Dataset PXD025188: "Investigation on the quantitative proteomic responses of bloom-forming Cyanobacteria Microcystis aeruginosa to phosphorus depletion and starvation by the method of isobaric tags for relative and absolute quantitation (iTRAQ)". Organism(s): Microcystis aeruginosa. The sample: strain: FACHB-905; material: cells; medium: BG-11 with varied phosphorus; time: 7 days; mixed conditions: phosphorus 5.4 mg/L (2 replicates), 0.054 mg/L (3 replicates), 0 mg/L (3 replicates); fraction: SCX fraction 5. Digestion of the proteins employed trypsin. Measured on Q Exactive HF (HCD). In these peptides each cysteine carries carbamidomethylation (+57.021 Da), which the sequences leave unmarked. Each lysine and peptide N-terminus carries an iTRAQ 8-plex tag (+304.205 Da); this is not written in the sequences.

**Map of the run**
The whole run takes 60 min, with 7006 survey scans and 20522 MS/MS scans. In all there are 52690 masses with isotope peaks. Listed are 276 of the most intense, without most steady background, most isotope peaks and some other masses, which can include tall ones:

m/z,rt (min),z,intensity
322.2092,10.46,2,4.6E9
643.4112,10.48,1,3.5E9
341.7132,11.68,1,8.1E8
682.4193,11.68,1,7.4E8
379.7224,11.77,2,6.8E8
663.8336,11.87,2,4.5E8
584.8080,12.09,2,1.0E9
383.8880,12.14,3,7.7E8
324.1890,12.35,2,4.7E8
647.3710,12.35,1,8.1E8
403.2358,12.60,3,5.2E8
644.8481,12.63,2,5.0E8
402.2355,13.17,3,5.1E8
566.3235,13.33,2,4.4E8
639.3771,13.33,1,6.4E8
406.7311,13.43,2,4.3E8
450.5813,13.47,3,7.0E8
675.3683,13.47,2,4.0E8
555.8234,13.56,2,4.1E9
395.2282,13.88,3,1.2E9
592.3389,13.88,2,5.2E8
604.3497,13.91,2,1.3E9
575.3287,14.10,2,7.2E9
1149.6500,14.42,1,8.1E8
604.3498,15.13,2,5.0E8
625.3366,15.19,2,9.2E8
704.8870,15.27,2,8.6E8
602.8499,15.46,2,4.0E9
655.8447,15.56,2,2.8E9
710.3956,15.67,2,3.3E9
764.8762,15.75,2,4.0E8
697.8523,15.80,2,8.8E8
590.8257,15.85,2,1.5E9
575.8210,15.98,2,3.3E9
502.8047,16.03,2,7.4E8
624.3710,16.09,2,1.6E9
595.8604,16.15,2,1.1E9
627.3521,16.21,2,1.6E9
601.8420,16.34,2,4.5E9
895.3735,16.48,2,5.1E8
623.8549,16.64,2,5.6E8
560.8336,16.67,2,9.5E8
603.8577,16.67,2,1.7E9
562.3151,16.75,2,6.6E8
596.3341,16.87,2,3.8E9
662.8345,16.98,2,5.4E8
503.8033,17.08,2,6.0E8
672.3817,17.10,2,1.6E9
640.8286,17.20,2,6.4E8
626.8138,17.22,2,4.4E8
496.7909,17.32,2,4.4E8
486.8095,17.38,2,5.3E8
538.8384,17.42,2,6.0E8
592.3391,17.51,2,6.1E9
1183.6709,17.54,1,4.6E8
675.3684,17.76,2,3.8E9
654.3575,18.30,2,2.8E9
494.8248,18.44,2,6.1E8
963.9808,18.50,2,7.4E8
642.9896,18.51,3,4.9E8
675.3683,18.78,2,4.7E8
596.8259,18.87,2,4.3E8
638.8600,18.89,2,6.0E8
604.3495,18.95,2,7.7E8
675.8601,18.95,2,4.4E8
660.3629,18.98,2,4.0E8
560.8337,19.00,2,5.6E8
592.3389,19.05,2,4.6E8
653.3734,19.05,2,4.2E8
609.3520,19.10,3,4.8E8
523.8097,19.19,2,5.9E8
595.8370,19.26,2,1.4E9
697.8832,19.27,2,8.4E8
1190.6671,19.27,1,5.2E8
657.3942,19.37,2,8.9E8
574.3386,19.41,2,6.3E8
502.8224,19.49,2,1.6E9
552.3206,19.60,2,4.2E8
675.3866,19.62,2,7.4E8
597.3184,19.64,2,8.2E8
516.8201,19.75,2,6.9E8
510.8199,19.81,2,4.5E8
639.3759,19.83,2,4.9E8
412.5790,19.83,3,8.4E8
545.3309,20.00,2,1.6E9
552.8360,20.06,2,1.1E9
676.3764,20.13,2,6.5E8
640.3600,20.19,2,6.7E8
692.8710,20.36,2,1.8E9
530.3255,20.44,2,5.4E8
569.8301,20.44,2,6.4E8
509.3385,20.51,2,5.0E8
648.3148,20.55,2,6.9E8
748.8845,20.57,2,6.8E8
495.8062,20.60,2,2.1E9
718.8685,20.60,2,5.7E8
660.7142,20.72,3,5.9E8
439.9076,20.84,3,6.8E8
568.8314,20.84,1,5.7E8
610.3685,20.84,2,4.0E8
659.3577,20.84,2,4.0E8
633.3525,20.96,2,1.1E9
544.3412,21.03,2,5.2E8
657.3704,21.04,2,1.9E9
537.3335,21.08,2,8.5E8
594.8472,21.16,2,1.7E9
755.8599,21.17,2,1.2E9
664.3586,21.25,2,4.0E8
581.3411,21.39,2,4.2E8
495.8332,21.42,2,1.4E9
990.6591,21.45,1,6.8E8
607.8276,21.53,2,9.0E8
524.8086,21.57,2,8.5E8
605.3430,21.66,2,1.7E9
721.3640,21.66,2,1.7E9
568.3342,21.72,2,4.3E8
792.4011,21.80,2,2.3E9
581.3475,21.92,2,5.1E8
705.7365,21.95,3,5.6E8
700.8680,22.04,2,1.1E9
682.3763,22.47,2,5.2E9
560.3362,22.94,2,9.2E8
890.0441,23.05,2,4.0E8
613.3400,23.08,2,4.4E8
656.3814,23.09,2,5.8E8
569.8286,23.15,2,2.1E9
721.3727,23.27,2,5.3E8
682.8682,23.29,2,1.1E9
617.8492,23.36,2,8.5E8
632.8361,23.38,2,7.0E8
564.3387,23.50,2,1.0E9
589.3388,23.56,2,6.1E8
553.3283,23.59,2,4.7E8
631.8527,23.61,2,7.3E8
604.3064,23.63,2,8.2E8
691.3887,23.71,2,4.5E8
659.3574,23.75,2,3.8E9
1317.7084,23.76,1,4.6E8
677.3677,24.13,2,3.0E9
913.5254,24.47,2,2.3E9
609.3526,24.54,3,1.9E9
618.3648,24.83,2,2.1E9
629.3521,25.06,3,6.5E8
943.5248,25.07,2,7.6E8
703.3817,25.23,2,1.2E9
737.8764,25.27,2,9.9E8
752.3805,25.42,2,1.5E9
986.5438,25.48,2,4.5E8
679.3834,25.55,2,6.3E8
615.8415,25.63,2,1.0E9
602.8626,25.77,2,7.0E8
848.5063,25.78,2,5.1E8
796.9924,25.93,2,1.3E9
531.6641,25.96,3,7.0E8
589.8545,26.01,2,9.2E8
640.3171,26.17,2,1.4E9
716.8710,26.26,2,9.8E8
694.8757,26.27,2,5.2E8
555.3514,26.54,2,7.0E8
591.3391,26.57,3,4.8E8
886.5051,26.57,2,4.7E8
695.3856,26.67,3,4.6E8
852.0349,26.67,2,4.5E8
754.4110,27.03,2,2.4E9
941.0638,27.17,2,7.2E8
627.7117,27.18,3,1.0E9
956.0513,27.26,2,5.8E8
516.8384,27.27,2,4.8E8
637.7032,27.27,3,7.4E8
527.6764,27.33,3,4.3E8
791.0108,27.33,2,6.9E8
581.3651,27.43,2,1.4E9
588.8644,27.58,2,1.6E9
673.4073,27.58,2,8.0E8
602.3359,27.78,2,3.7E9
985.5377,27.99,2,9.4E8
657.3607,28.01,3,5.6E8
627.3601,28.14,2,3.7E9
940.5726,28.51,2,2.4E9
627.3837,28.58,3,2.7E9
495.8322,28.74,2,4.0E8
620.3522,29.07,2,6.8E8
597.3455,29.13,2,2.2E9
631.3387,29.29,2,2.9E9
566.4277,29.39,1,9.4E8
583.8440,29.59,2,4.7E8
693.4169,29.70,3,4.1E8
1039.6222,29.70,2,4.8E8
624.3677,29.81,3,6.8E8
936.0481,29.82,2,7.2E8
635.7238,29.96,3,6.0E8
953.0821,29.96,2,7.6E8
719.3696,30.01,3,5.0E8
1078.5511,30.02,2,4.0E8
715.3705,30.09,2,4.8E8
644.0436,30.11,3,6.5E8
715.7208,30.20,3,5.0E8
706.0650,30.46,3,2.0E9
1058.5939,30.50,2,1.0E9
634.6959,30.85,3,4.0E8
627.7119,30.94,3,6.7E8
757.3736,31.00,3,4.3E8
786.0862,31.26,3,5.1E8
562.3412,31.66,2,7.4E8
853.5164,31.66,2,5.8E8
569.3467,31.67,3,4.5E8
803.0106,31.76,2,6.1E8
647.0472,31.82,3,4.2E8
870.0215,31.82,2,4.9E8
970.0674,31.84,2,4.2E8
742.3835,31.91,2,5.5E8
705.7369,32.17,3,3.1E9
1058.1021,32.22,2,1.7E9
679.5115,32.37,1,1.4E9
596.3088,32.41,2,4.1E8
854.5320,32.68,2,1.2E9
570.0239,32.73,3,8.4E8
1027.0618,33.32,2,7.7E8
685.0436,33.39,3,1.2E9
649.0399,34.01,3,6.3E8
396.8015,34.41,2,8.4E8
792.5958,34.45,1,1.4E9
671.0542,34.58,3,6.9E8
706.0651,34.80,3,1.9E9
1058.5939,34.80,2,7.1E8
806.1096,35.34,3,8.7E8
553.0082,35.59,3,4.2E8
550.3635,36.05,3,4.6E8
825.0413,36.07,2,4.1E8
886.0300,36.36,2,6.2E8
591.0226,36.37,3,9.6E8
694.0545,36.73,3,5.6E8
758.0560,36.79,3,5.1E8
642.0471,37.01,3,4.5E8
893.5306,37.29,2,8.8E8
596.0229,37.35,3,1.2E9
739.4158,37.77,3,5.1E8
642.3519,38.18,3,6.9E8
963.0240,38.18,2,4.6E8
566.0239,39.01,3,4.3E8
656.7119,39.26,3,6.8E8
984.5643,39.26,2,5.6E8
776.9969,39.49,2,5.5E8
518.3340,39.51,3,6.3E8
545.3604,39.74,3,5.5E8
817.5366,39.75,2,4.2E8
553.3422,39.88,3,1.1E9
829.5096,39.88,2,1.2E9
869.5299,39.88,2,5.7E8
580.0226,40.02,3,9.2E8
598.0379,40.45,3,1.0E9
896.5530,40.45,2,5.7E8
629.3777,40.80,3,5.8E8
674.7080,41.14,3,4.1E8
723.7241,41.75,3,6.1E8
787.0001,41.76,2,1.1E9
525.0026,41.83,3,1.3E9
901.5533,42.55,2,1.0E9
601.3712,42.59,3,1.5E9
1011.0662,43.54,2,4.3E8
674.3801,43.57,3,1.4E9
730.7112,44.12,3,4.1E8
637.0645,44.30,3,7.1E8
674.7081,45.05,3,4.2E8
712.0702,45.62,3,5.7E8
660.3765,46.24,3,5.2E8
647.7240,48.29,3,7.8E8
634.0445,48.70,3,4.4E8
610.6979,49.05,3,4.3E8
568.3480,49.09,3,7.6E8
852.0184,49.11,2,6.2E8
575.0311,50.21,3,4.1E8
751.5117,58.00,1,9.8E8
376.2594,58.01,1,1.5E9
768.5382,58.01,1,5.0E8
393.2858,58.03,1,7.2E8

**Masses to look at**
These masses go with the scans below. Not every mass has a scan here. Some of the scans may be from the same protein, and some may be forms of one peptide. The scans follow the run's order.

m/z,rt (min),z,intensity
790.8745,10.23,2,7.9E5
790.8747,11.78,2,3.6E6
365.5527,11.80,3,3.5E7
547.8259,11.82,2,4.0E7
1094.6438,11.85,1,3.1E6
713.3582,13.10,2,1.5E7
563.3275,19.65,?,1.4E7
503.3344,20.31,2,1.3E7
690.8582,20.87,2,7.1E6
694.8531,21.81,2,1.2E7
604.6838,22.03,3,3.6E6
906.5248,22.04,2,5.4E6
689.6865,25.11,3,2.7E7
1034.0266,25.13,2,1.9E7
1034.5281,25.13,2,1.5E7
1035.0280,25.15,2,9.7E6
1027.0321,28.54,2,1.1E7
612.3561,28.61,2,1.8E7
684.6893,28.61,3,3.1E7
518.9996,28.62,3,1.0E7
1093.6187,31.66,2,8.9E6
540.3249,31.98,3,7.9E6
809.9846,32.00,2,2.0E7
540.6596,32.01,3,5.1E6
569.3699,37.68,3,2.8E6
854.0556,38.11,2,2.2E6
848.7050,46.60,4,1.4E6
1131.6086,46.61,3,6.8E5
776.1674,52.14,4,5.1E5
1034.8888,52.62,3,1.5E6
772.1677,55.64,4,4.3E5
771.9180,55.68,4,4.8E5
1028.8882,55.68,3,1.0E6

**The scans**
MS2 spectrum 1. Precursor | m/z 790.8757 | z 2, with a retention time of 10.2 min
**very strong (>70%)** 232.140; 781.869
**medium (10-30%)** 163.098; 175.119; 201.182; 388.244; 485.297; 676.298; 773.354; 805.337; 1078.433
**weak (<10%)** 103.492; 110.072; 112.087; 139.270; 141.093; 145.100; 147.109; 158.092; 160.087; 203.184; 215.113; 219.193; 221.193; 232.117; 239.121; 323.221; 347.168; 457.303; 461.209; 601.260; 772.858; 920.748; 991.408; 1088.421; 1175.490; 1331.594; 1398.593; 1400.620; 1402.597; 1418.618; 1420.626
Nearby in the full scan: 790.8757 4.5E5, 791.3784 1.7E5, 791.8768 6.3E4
Fragment matches:
- 112.09: imm R-NH3
- 158.09: y1-NH3
- 175.12: y1
- 215.11: y2-NH3
- 232.14: y2
- 347.17: y3
- 461.21: y4
- 485.30: b2-H2O
- 676.30: y6
- 781.87: prec-H2O²⁺
- 805.34: y7
- 991.41: y9
- 1078.43: y10
- 1175.49: y11
- 1331.59: b10-H2O
Assignment: TPSGEESQNDGR, probability 99%

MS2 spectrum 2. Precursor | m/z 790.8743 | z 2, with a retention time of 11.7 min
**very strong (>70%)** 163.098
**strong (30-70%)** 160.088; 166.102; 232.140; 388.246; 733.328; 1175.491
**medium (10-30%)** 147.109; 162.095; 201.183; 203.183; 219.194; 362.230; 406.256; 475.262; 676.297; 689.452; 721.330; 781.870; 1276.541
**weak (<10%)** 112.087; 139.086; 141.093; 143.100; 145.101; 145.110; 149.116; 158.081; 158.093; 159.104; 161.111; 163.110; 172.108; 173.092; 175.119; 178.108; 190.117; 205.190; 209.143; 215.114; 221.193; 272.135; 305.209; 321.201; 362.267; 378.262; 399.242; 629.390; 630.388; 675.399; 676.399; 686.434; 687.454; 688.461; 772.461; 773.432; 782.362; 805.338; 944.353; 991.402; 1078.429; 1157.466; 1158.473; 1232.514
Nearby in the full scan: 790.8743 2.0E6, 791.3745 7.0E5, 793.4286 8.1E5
Same precursor as scan 1. Recurring here: scan 1's y1, y2, y6, y7, y9, y10 and y11.
Fragment matches:
- 112.09: imm R-NH3
- 158.09: y1-NH3
- 175.12: y1
- 215.11: y2-NH3
- 232.14: y2
- 305.21: whole tag
- 378.26: a1
- 406.26: b1
- 676.30: y6
- 781.87: prec-H2O²⁺
- 782.36: prec-NH3²⁺
- 805.34: y7
- 991.40: y9
- 1078.43: y10
- 1157.47: y11-H2O
- 1158.47: y11-NH3
- 1175.49: y11
Assignment: TPSGEESQNDGR, probability 99%

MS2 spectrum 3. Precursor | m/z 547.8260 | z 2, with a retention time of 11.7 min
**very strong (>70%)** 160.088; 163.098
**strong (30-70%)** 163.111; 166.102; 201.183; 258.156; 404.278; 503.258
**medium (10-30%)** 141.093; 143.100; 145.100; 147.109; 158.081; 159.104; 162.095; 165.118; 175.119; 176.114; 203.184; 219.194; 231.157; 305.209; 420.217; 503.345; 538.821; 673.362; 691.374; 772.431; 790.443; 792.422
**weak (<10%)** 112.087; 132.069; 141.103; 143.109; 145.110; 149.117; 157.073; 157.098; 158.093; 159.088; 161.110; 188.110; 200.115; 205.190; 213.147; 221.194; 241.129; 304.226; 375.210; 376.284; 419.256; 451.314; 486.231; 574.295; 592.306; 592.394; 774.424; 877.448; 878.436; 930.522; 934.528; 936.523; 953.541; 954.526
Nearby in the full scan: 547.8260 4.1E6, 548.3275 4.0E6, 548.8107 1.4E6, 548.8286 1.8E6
Fragment matches:
- 112.09: imm R-NH3
- 158.09: y1-NH3
- 175.12: y1
- 258.16: y2-H2O
- 305.21: whole tag
- 376.28: a1
- 404.28: b1
- 420.22: y4
- 503.26: y5-H2O
- 503.35: b2
- 538.82: prec-H2O²⁺
- 574.30: y6-H2O
- 592.31: y6
- 673.36: y7-H2O
- 691.37: y7
Assignment: VVATSGTR, probability 98%

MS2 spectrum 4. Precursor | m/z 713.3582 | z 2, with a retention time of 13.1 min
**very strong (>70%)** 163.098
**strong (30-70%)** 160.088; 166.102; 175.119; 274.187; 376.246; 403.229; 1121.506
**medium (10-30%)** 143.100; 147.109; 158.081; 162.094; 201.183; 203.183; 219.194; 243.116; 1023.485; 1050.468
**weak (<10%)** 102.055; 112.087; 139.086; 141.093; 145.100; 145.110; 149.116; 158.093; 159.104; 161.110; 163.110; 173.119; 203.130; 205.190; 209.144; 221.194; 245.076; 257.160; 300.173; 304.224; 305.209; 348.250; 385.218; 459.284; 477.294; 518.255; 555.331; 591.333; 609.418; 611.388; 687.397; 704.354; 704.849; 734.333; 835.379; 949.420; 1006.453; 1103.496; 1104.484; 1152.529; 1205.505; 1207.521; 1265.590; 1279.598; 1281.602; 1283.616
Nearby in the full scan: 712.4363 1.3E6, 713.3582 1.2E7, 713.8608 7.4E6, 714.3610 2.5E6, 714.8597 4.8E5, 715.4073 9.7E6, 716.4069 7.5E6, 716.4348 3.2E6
Fragment matches:
- 102.06: imm E
- 112.09: imm R-NH3
- 158.09: y1-NH3
- 175.12: y1
- 257.16: y2-NH3
- 274.19: y2
- 305.21: whole tag
- 348.25: a1
- 376.25: b1
- 385.22: y3-H2O
- 403.23: y3
- 459.28: b2-H2O
- 477.29: b2
- 518.26: y4
- 591.33: b3
- 704.35: prec-H2O²⁺
- 704.85: prec-NH3²⁺
- 734.33: y6
- 835.38: y7
- 949.42: y8
- 1006.45: b7-NH3
- 1023.49: b7
- 1050.47: y9
- 1152.53: b8
Assignment: ATNTSEDEVR, probability 99%

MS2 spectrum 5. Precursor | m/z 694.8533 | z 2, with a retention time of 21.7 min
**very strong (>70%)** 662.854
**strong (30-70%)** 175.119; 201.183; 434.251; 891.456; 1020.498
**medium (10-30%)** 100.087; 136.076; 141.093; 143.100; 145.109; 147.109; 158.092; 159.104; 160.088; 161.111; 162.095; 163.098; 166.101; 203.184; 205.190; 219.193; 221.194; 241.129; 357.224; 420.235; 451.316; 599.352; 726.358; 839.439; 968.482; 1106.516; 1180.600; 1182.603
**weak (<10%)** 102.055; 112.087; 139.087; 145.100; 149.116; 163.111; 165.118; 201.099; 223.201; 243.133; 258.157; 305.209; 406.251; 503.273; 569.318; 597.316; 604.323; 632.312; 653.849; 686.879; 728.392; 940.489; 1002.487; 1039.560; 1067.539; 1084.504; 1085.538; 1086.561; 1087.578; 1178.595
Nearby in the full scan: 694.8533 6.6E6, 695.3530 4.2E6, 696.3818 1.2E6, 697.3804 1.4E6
Fragment matches:
- 102.06: imm E
- 112.09: imm R-NH3
- 136.08: imm Y
- 158.09: y1-NH3
- 175.12: y1
- 258.16: y2-CH4SO
- 305.21: whole tag
- 357.22: y3-CH4SO
- 434.25: b1
- 569.32: a2
- 597.32: b2
- 662.85: prec-CH4SO²⁺
- 726.36: b3
- 728.39: y6-CH4SO
- 839.44: b4
- 891.46: y7-CH4SO
- 940.49: a5
- 968.48: b5
- 1039.56: a6
- 1067.54: b6
Assignment: EYELEVM(+15.99)R, probability 99%

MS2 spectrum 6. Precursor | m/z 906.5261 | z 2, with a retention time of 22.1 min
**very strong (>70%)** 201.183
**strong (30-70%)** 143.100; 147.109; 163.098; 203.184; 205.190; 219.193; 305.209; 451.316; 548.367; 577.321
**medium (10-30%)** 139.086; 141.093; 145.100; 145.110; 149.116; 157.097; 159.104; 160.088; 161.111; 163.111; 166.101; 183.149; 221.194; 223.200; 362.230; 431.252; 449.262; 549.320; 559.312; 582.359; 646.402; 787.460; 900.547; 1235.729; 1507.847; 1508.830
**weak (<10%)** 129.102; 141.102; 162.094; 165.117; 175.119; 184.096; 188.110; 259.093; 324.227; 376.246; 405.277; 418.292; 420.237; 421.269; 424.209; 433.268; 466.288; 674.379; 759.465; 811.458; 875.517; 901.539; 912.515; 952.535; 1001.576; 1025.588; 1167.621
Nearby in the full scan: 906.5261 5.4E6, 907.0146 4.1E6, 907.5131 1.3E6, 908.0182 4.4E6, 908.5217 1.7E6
Fragment matches:
- 305.21: whole tag
- 324.23: int PIL
- 362.23: b1
- 421.27: a2
- 431.25: b2-H2O
- 449.26: b2
- 451.32: y1
- 549.32: a3
- 559.31: b3-H2O
- 577.32: b3
- 582.36: y2
- 674.38: b4
- 759.47: a5
- 787.46: b5
- 811.46: y4
- 900.55: b6
- 912.52: y5
- 1001.58: b7
- 1025.59: y6
- 1235.73: y8
Assignment: GSQPILTTQMK, probability 99%

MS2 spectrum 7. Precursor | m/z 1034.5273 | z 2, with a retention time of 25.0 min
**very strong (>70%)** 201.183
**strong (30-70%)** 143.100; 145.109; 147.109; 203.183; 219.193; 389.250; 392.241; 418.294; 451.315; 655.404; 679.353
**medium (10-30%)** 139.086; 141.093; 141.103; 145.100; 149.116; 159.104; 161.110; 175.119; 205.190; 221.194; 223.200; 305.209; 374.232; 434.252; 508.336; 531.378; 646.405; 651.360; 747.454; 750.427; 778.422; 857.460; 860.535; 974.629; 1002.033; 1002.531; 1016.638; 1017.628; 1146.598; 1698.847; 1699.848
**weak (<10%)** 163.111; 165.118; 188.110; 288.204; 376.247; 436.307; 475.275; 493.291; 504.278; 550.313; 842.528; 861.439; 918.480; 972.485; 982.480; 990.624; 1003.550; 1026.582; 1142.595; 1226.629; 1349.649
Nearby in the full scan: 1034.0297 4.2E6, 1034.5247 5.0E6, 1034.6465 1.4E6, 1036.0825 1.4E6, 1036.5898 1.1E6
Fragment matches:
- 305.21: whole tag
- 392.24: b1
- 451.32: y1
- 475.28: b2-H2O
- 493.29: b2
- 508.34: y2
- 550.31: b3
- 651.36: a4
- 655.40: y3
- 679.35: b4
- 750.43: a5
- 778.42: b5
- 857.46: y5
- 918.48: b7-CH4SO
- 972.49: y6
- 982.48: b7
- 1142.60: y8
Assignment: STGEVM(+15.99)GIDSDFGK at M+1, probability 99%

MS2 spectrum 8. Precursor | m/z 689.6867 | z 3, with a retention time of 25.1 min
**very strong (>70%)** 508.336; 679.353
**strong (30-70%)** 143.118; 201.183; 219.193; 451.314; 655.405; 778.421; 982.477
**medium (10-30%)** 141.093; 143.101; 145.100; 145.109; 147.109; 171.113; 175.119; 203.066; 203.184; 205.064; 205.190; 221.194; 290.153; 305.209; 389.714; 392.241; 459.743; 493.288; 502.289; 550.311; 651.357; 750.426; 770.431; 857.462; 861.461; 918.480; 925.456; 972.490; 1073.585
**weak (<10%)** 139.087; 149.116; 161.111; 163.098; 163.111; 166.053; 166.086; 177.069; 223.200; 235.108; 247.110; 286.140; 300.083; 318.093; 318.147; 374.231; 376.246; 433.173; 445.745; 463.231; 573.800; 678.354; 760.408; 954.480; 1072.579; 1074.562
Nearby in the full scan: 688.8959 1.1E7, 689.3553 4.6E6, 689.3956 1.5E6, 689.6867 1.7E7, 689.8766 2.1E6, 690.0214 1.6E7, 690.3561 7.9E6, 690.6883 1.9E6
Fragment matches:
- 143.12: int GI-CO
- 171.11: int GI
- 177.07: int M(+15.99)G-CO
- 203.07: int DS
- 205.06: int M(+15.99)G
- 247.11: int VM(+15.99)
- 286.14: int GEV
- 300.08: int DSD-H2O
- 305.21: whole tag
- 318.09: int DSD
- 318.15: int M(+15.99)GI
- 392.24: b1
- 433.17: int GEVM(+15.99)
- 451.31: y1
- 493.29: b2
- 508.34: y2
- 550.31: b3
- 651.36: a4
- 655.41: y3
- 679.35: b4
- 750.43: a5
- 760.41: b5-H2O
- 770.43: y4
- 778.42: b5
- 857.46: y5
- 861.46: b6-CH4SO
- 918.48: b7-CH4SO
- 925.46: b6
- 954.48: y6-H2O
- 972.49: y6
- 982.48: b7
Assignment: STGEVM(+15.99)GIDSDFGK, probability 99%

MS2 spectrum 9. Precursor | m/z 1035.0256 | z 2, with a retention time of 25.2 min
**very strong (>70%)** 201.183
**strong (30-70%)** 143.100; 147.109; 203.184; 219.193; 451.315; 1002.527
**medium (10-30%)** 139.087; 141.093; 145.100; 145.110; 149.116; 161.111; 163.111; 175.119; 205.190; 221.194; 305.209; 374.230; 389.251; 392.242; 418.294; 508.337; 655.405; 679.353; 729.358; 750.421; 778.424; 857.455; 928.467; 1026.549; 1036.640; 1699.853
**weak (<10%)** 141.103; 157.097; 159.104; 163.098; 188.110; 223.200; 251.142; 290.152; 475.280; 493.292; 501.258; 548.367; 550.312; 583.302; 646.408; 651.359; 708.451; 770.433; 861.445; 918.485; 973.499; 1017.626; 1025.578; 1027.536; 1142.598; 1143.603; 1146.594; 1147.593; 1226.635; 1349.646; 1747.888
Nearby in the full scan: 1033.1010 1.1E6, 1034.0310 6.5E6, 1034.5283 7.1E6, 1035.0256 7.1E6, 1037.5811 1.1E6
Fragment matches:
- 305.21: whole tag
- 392.24: b1
- 451.32: y1
- 475.28: b2-H2O
- 493.29: b2
- 508.34: y2
- 550.31: b3
- 651.36: a4
- 655.41: y3
- 679.35: b4
- 750.42: a5
- 770.43: y4
- 778.42: b5
- 857.46: y5
- 918.49: b7-CH4SO
- 1142.60: y8
- 1143.60: y8 iso1
- 1146.59: b9-CH4SO
- 1147.59: b9-CH4SO iso1
Assignment: STGEVM(+15.99)GIDSDFGK at M+2, probability 99%

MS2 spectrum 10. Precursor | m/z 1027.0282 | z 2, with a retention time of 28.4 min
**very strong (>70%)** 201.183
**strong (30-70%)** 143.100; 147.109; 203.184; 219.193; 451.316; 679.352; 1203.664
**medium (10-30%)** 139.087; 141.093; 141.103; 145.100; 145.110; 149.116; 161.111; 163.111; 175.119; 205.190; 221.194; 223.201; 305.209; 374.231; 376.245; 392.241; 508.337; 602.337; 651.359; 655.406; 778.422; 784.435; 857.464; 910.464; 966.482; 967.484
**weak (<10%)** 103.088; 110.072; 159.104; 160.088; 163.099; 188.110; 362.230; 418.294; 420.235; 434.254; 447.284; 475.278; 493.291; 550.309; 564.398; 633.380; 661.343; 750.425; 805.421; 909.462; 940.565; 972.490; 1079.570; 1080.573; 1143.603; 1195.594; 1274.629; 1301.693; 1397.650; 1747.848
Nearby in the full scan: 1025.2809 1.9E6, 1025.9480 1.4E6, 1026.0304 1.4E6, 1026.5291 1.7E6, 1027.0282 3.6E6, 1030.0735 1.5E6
Fragment matches:
- 305.21: whole tag
- 392.24: b1
- 451.32: y1
- 475.28: b2-H2O
- 493.29: b2
- 508.34: y2
- 550.31: b3
- 651.36: a4
- 655.41: y3
- 661.34: b4-H2O
- 679.35: b4
- 750.43: a5
- 778.42: b5
- 857.46: y5
- 909.46: b6
- 910.46: b6 iso1
- 966.48: b7
- 967.48: b7 iso1
- 972.49: y6
- 1079.57: b8
- 1080.57: b8 iso1
Assignment: STGEVMGIDSDFGK at M+2, probability 99%

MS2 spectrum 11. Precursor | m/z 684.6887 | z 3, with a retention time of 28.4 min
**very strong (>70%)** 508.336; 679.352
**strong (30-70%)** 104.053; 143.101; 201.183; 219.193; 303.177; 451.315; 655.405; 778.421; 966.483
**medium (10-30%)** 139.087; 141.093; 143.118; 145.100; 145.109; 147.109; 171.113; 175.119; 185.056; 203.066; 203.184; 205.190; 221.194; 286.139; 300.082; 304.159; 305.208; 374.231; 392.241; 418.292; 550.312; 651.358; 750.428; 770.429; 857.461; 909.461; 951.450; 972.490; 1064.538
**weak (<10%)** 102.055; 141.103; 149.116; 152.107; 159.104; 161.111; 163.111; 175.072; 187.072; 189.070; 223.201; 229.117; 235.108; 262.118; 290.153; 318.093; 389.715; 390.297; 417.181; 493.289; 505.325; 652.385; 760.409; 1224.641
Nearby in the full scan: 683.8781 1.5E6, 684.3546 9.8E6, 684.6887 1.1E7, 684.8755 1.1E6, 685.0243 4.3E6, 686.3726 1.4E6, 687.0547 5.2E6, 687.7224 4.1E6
Fragment matches:
- 102.06: imm E
- 104.05: imm M
- 286.14: int GEV
- 300.08: int DSD-H2O
- 305.21: whole tag
- 318.09: int DSD
- 392.24: b1
- 451.32: y1
- 493.29: b2
- 508.34: y2
- 550.31: b3
- 651.36: a4
- 655.41: y3
- 679.35: b4
- 750.43: a5
- 760.41: b5-H2O
- 770.43: y4
- 778.42: b5
- 857.46: y5
- 909.46: b6
- 966.48: b7
- 972.49: y6
Assignment: STGEVMGIDSDFGK at M+1, probability 99%

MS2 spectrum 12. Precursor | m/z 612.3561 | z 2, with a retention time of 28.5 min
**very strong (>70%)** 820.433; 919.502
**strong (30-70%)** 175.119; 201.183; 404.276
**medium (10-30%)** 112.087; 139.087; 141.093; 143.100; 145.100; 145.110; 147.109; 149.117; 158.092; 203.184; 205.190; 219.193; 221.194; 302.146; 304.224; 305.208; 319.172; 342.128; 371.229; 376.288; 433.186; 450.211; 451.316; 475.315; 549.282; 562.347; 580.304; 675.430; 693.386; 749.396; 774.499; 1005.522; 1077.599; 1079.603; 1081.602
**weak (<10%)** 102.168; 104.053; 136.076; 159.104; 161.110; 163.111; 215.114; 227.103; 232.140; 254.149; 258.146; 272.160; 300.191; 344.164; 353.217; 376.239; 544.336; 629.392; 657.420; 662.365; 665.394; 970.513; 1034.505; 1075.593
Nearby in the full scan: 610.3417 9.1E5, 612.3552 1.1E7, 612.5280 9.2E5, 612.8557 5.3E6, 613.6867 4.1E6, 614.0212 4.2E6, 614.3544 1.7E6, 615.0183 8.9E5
Fragment matches:
- 104.05: imm M
- 112.09: imm R-NH3
- 158.09: y1-NH3
- 175.12: y1
- 215.11: y2-NH3
- 232.14: y2
- 254.15: int ASL-H2O
- 272.16: int ASL
- 300.19: int SLV
- 302.15: y3-NH3
- 319.17: y3
- 371.23: int ASLV
- 376.29: a1
- 404.28: b1
- 433.19: y4-NH3
- 450.21: y4
- 475.32: b2
- 544.34: b3-H2O
- 549.28: y5
- 562.35: b3
- 657.42: b4-H2O
- 662.37: y6
- 675.43: b4
- 749.40: y7
- 774.50: b5
- 820.43: y8
Assignment: VASLVMSGR, probability 99%

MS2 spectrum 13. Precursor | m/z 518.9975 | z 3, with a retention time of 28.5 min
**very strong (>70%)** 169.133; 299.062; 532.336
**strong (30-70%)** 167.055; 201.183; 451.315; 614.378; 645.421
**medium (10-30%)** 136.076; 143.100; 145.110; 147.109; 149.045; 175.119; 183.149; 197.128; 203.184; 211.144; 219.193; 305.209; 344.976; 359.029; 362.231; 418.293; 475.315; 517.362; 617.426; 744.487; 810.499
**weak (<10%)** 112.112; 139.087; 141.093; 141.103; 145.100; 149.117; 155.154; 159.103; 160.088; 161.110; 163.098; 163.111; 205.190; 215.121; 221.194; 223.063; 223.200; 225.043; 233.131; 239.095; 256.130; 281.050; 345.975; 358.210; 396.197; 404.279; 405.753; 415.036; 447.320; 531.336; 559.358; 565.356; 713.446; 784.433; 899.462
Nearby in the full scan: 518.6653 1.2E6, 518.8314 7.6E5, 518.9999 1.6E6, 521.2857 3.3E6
Fragment matches:
- 136.08: imm Y
- 305.21: whole tag
- 362.23: b1
- 405.75: y4²⁺
- 447.32: a2
- 451.32: y1
- 475.32: b2
- 532.34: b3
- 614.38: y2
- 617.43: a4
- 645.42: b4
- 713.45: y3
- 744.49: b5
- 810.50: y4
Assignment: GLGIVPVYK at M+1, probability 99%

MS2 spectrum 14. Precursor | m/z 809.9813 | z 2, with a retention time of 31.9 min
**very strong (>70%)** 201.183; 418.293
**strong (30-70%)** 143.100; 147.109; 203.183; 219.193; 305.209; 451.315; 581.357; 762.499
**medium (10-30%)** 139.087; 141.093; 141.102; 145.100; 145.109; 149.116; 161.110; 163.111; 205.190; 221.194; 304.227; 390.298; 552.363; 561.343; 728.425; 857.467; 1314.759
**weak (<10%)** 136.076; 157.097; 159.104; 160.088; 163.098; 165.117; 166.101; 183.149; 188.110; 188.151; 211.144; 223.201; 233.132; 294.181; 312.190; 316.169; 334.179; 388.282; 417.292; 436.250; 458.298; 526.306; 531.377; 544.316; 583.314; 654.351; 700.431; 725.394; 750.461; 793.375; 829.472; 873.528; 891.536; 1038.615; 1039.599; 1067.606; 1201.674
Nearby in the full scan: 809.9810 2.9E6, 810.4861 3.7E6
Fragment matches:
- 136.08: imm Y
- 294.18: int PLT-H2O
- 305.21: whole tag
- 312.19: int PLT
- 390.30: a1
- 418.29: b1
- 451.32: y1
- 552.36: y2
- 581.36: b2
- 700.43: a3
- 728.43: b3
- 762.50: y4
- 829.47: a4
- 857.47: b4
- 873.53: y5-H2O
- 891.54: y5
- 1038.62: y6
- 1067.61: b6
- 1201.67: y7
Assignment: LYFEPLTK, probability 99%

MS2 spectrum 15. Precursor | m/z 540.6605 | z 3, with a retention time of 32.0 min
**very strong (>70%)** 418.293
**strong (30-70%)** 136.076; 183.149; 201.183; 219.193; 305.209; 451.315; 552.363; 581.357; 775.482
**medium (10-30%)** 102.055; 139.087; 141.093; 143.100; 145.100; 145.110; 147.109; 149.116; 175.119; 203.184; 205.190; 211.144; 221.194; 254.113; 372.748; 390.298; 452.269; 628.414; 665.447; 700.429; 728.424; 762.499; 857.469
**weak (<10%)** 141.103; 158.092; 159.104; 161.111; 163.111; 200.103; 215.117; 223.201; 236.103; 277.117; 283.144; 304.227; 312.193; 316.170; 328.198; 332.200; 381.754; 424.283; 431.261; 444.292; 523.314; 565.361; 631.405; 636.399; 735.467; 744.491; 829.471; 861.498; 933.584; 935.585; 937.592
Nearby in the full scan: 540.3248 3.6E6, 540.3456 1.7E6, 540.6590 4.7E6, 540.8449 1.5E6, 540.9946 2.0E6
Fragment matches:
- 102.06: imm E
- 136.08: imm Y
- 305.21: whole tag
- 312.19: int PLT
- 372.75: y4-H2O²⁺
- 381.75: y4²⁺
- 390.30: a1
- 418.29: b1
- 451.32: y1
- 552.36: y2
- 581.36: b2
- 665.45: y3
- 700.43: a3
- 728.42: b3
- 744.49: y4-H2O
- 762.50: y4
- 829.47: a4
- 857.47: b4
Assignment: LYFEPLTK at M+1, probability 99%

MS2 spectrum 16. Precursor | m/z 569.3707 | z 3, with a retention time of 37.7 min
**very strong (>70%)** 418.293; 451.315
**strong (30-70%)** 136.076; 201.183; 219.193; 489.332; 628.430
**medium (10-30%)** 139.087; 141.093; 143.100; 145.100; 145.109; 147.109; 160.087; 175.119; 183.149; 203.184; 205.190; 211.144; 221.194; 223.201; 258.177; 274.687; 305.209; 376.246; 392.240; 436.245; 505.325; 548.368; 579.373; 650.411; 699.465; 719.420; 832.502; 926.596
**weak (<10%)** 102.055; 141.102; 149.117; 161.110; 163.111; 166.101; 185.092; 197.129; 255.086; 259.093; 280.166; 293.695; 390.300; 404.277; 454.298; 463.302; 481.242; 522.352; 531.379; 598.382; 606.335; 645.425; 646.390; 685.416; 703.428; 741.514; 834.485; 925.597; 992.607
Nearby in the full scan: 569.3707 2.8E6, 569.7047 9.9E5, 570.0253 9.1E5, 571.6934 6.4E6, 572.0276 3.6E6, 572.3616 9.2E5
Fragment matches:
- 305.21: whole tag
- 390.30: a1
- 418.29: b1
- 451.32: y1
- 505.33: y2-NH3
- 522.35: y2
- 579.37: y3
- 628.43: b3
- 650.41: y4
- 741.51: b4
- 925.60: b6-H2O
- 926.60: b6-H2O iso1
Assignment: LPIITTIAGAK, probability 99%

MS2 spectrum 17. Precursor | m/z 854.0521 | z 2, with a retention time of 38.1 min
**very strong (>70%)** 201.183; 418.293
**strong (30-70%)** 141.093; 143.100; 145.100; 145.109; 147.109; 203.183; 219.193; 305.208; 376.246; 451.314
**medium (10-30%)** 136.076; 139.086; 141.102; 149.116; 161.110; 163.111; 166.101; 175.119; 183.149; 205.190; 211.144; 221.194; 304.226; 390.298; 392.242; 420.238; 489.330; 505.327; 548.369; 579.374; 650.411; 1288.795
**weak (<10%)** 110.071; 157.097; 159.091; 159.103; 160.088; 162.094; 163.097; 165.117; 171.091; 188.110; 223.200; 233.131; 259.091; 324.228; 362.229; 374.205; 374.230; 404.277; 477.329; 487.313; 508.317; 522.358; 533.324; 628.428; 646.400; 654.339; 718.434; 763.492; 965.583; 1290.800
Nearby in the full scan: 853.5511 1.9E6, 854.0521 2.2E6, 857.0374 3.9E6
Fragment matches:
- 305.21: whole tag
- 324.23: int PII
- 390.30: a1
- 418.29: b1
- 451.31: y1
- 505.33: y2-NH3
- 522.36: y2
- 579.37: y3
- 628.43: b3
- 650.41: y4
- 763.49: y5
- 965.58: y7
- 1288.80: y10
Assignment: LPIITTIAGAK at M+1, probability 99%

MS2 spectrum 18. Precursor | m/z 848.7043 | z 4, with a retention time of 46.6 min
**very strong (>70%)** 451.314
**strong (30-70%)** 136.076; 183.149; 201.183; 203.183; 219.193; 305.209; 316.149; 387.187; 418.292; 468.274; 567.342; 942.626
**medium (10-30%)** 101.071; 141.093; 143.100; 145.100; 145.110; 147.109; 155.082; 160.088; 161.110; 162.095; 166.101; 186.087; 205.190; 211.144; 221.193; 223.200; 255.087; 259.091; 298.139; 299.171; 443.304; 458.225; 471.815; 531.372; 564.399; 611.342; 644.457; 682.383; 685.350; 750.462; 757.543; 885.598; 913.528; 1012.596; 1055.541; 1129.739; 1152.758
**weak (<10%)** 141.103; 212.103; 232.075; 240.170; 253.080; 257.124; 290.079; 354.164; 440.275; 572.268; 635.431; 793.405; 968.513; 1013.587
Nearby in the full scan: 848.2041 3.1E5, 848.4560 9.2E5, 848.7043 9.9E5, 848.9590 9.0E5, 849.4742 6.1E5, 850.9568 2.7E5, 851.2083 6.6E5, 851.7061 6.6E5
Fragment matches:
- 101.07: imm Q
- 136.08: imm Y
- 186.09: int GAG
- 257.12: int GQA
- 299.17: int IGQ
- 305.21: whole tag
- 418.29: b1
- 451.31: y1
- 531.37: b2
- 611.34: y2
- 644.46: b3
- 682.38: y3
- 757.54: b4
- 793.41: y4-NH3
- 885.60: b6
- 942.63: b7
- 968.51: y6
- 1055.54: y7
- 1152.76: b9
Assignment: ILILGAGPIVIGQACEFDYSGTQACK at M+2, probability 85%; else ILILGAGPIVIGQ(+0.98)ACEFDYSGTQACK at M+1, probability 5%

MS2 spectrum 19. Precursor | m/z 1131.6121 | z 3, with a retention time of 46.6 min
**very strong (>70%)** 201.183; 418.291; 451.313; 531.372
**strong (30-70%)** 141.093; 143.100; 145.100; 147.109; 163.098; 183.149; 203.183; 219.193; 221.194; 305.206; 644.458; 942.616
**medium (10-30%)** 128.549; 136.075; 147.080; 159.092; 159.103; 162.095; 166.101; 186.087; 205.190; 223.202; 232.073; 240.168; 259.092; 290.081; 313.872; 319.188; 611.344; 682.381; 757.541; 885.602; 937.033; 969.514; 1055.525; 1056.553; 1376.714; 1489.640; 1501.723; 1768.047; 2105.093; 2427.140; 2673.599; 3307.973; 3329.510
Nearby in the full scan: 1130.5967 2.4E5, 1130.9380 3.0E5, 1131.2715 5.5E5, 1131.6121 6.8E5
Fragment matches:
- 136.08: imm Y
- 186.09: int GAG
- 418.29: b1
- 451.31: y1
- 531.37: b2
- 611.34: y2
- 644.46: b3
- 682.38: y3
- 757.54: b4
- 885.60: b6
- 942.62: b7
- 1055.53: y7
Assignment: ILILGAGPIVIGQACEFDYSGTQACK at M+3, probability 90%

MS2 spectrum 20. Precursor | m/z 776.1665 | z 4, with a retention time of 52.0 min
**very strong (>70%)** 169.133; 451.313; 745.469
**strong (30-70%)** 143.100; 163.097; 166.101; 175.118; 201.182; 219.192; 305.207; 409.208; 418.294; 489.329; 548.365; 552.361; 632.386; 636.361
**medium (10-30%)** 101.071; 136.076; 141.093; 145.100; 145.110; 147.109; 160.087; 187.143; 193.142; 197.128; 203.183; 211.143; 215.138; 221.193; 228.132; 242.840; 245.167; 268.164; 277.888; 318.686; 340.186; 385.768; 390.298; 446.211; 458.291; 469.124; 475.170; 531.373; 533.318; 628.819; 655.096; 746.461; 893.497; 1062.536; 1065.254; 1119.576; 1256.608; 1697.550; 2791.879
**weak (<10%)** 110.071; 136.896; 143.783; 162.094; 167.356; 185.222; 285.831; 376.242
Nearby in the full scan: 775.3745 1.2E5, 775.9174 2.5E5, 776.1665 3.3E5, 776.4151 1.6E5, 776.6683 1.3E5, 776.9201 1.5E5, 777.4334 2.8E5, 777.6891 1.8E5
Fragment matches:
- 101.07: imm Q
- 110.07: imm H
- 175.12: y1
- 268.16: int PVA
- 390.30: a1
- 418.29: b1
- 489.33: b2
- 628.82: y11²⁺
- 636.36: b3
- 1062.54: y9
- 1119.58: y10
- 1256.61: y11
Assignment: IAM(+15.99)PVASVTIVELAEHGPLFQVMGDR at M+1, probability 90%

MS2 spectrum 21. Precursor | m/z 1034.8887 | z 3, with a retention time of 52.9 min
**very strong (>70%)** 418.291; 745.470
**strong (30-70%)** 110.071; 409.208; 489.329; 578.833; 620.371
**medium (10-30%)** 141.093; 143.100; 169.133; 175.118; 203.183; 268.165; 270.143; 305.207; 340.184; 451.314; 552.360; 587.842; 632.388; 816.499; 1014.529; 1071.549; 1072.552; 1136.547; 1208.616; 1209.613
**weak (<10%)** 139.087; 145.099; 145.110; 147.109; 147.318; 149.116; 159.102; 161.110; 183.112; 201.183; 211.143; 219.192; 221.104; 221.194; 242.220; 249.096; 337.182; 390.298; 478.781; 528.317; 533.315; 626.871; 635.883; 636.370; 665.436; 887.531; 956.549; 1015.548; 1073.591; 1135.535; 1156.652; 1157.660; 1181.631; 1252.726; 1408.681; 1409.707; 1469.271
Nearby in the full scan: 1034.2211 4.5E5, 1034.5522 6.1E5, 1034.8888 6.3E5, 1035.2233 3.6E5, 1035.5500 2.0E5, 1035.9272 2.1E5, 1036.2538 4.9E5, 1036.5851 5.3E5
Fragment matches:
- 110.07: imm H
- 175.12: y1
- 268.17: int PVA
- 390.30: a1
- 418.29: b1
- 489.33: b2
- 620.37: b3
- 816.50: b5
- 887.53: b6
- 956.55: b7-H2O
- 1014.53: y18²⁺
- 1071.55: y10-CH4SO
- 1072.55: y10-CH4SO iso1
- 1135.54: y10
- 1136.55: y10 iso1
- 1156.65: b9-H2O
- 1157.66: b9-H2O iso1
- 1181.63: b20-H2O²⁺
- 1208.62: y11-CH4SO
- 1209.61: y11-CH4SO iso1
- 1408.68: y13-CH4SO
Assignment: IAMPVASVTIVELAEHGPLFQVM(+15.99)GDR at M+2, probability 85%

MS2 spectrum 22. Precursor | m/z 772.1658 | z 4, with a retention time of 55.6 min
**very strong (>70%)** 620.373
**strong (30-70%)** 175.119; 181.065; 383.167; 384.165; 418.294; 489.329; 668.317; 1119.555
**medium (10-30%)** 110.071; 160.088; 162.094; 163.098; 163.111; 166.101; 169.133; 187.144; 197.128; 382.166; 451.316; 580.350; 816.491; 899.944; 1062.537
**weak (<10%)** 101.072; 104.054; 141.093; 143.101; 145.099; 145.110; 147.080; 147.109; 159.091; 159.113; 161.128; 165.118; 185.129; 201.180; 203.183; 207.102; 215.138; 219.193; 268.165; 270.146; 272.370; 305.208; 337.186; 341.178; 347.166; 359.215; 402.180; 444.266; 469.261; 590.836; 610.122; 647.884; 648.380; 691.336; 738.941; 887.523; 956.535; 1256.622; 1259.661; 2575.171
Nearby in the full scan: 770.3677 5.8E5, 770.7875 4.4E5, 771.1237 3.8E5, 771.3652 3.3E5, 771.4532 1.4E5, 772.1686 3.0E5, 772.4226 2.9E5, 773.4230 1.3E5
Fragment matches:
- 101.07: imm Q
- 104.05: imm M
- 110.07: imm H
- 175.12: y1
- 268.17: int PVA
- 347.17: y3
- 418.29: b1
- 489.33: b2
- 620.37: b3
- 816.49: b5
- 887.52: b6
- 1062.54: y9
- 1119.56: y10
- 1256.62: y11
Assignment: IAMPVASVTIVELAEHGPLFQVMGDR at M+1, probability 90%

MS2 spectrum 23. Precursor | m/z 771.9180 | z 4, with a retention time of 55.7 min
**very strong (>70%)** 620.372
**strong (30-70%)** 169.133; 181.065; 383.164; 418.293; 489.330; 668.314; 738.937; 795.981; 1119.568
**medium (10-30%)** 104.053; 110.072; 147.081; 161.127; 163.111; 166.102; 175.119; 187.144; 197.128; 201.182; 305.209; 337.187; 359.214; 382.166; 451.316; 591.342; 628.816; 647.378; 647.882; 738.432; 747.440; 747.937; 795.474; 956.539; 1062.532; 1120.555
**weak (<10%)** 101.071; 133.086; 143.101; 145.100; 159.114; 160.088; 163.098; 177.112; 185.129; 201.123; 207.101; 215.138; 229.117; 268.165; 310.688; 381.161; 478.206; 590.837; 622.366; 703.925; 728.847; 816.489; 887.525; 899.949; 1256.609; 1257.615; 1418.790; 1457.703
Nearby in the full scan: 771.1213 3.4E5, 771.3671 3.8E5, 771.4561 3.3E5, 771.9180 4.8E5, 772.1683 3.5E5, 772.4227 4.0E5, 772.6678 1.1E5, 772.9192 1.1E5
Fragment matches:
- 101.07: imm Q
- 104.05: imm M
- 110.07: imm H
- 175.12: y1
- 268.17: int PVA
- 305.21: whole tag
- 418.29: b1
- 478.21: y4
- 489.33: b2
- 620.37: b3
- 628.82: y11²⁺
- 728.85: y13²⁺
- 816.49: b5
- 887.53: b6
- 956.54: b7-H2O
- 1062.53: y9
- 1119.57: y10
- 1256.61: y11
- 1257.62: y11 iso1
Assignment: IAMPVASVTIVELAEHGPLFQVMGDR, probability 90%

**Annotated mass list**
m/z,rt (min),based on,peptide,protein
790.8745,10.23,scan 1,TPSGEESQNDGR,pyrA
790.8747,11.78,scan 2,TPSGEESQNDGR,pyrA
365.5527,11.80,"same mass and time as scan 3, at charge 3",VVATSGTR,pyrA
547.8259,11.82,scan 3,VVATSGTR,pyrA
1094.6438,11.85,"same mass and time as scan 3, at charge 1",VVATSGTR,pyrA
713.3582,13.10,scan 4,ATNTSEDEVR,pyrA
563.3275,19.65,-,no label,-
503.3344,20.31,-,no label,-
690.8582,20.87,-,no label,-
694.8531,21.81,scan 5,EYELEVM(+15.99)R,pyrA
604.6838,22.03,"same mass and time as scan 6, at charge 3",GSQPILTTQMK,pyrA
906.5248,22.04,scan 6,GSQPILTTQMK,pyrA
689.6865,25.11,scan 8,STGEVM(+15.99)GIDSDFGK,pyrA
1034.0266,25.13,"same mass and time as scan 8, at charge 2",STGEVM(+15.99)GIDSDFGK,pyrA
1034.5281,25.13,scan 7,STGEVM(+15.99)GIDSDFGK at M+1,pyrA
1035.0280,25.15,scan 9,STGEVM(+15.99)GIDSDFGK at M+2,pyrA
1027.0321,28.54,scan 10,STGEVMGIDSDFGK at M+2,pyrA
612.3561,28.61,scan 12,VASLVMSGR,pyrA
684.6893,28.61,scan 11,STGEVMGIDSDFGK at M+1,pyrA
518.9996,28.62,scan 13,GLGIVPVYK at M+1,pyrA
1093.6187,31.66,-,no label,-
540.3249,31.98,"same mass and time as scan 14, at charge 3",LYFEPLTK,pyrA
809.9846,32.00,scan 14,LYFEPLTK,pyrA
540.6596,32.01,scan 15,LYFEPLTK at M+1,pyrA
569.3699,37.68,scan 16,LPIITTIAGAK,pyrA
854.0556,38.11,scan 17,LPIITTIAGAK at M+1,pyrA
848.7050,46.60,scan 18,ILILGAGPIVIGQACEFDYSGTQACK at M+2,pyrA
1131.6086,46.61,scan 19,ILILGAGPIVIGQACEFDYSGTQACK at M+3,pyrA
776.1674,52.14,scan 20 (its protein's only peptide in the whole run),IAM(+15.99)PVASVTIVELAEHGPLFQVMGDR at M+1,"phosphoglycerate mutase (2,3-diphosphoglycerate-dependent) (B0JTX0) (rests on one peptide)"
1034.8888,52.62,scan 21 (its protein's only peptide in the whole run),IAMPVASVTIVELAEHGPLFQVM(+15.99)GDR at M+2,"phosphoglycerate mutase (2,3-diphosphoglycerate-dependent) (B0JTX0) (rests on one peptide)"
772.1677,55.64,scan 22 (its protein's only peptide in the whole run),IAMPVASVTIVELAEHGPLFQVMGDR at M+1,"phosphoglycerate mutase (2,3-diphosphoglycerate-dependent) (B0JTX0) (rests on one peptide)"
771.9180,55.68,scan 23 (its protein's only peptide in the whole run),IAMPVASVTIVELAEHGPLFQVMGDR,"phosphoglycerate mutase (2,3-diphosphoglycerate-dependent) (B0JTX0) (rests on one peptide)"
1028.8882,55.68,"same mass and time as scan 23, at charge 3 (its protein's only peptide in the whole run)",IAMPVASVTIVELAEHGPLFQVMGDR,"phosphoglycerate mutase (2,3-diphosphoglycerate-dependent) (B0JTX0) (rests on one peptide)"

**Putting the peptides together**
- Scans 1, 2, 3, 4, 5, 6, 7, 8, 9, 10, 11, 12, 13, 14, 15, 16, 17, 18 and 19: 11 peptides of Carbamoyl phosphate synthase large chain (pyrA, B0JWX7). These scans cover residues 10-35, 216-223, 369-379, 504-513, 518-526, 615-622, 872-880, 921-934, 979-986, 1025-1036 and 1047-1057 of its 1081 residues.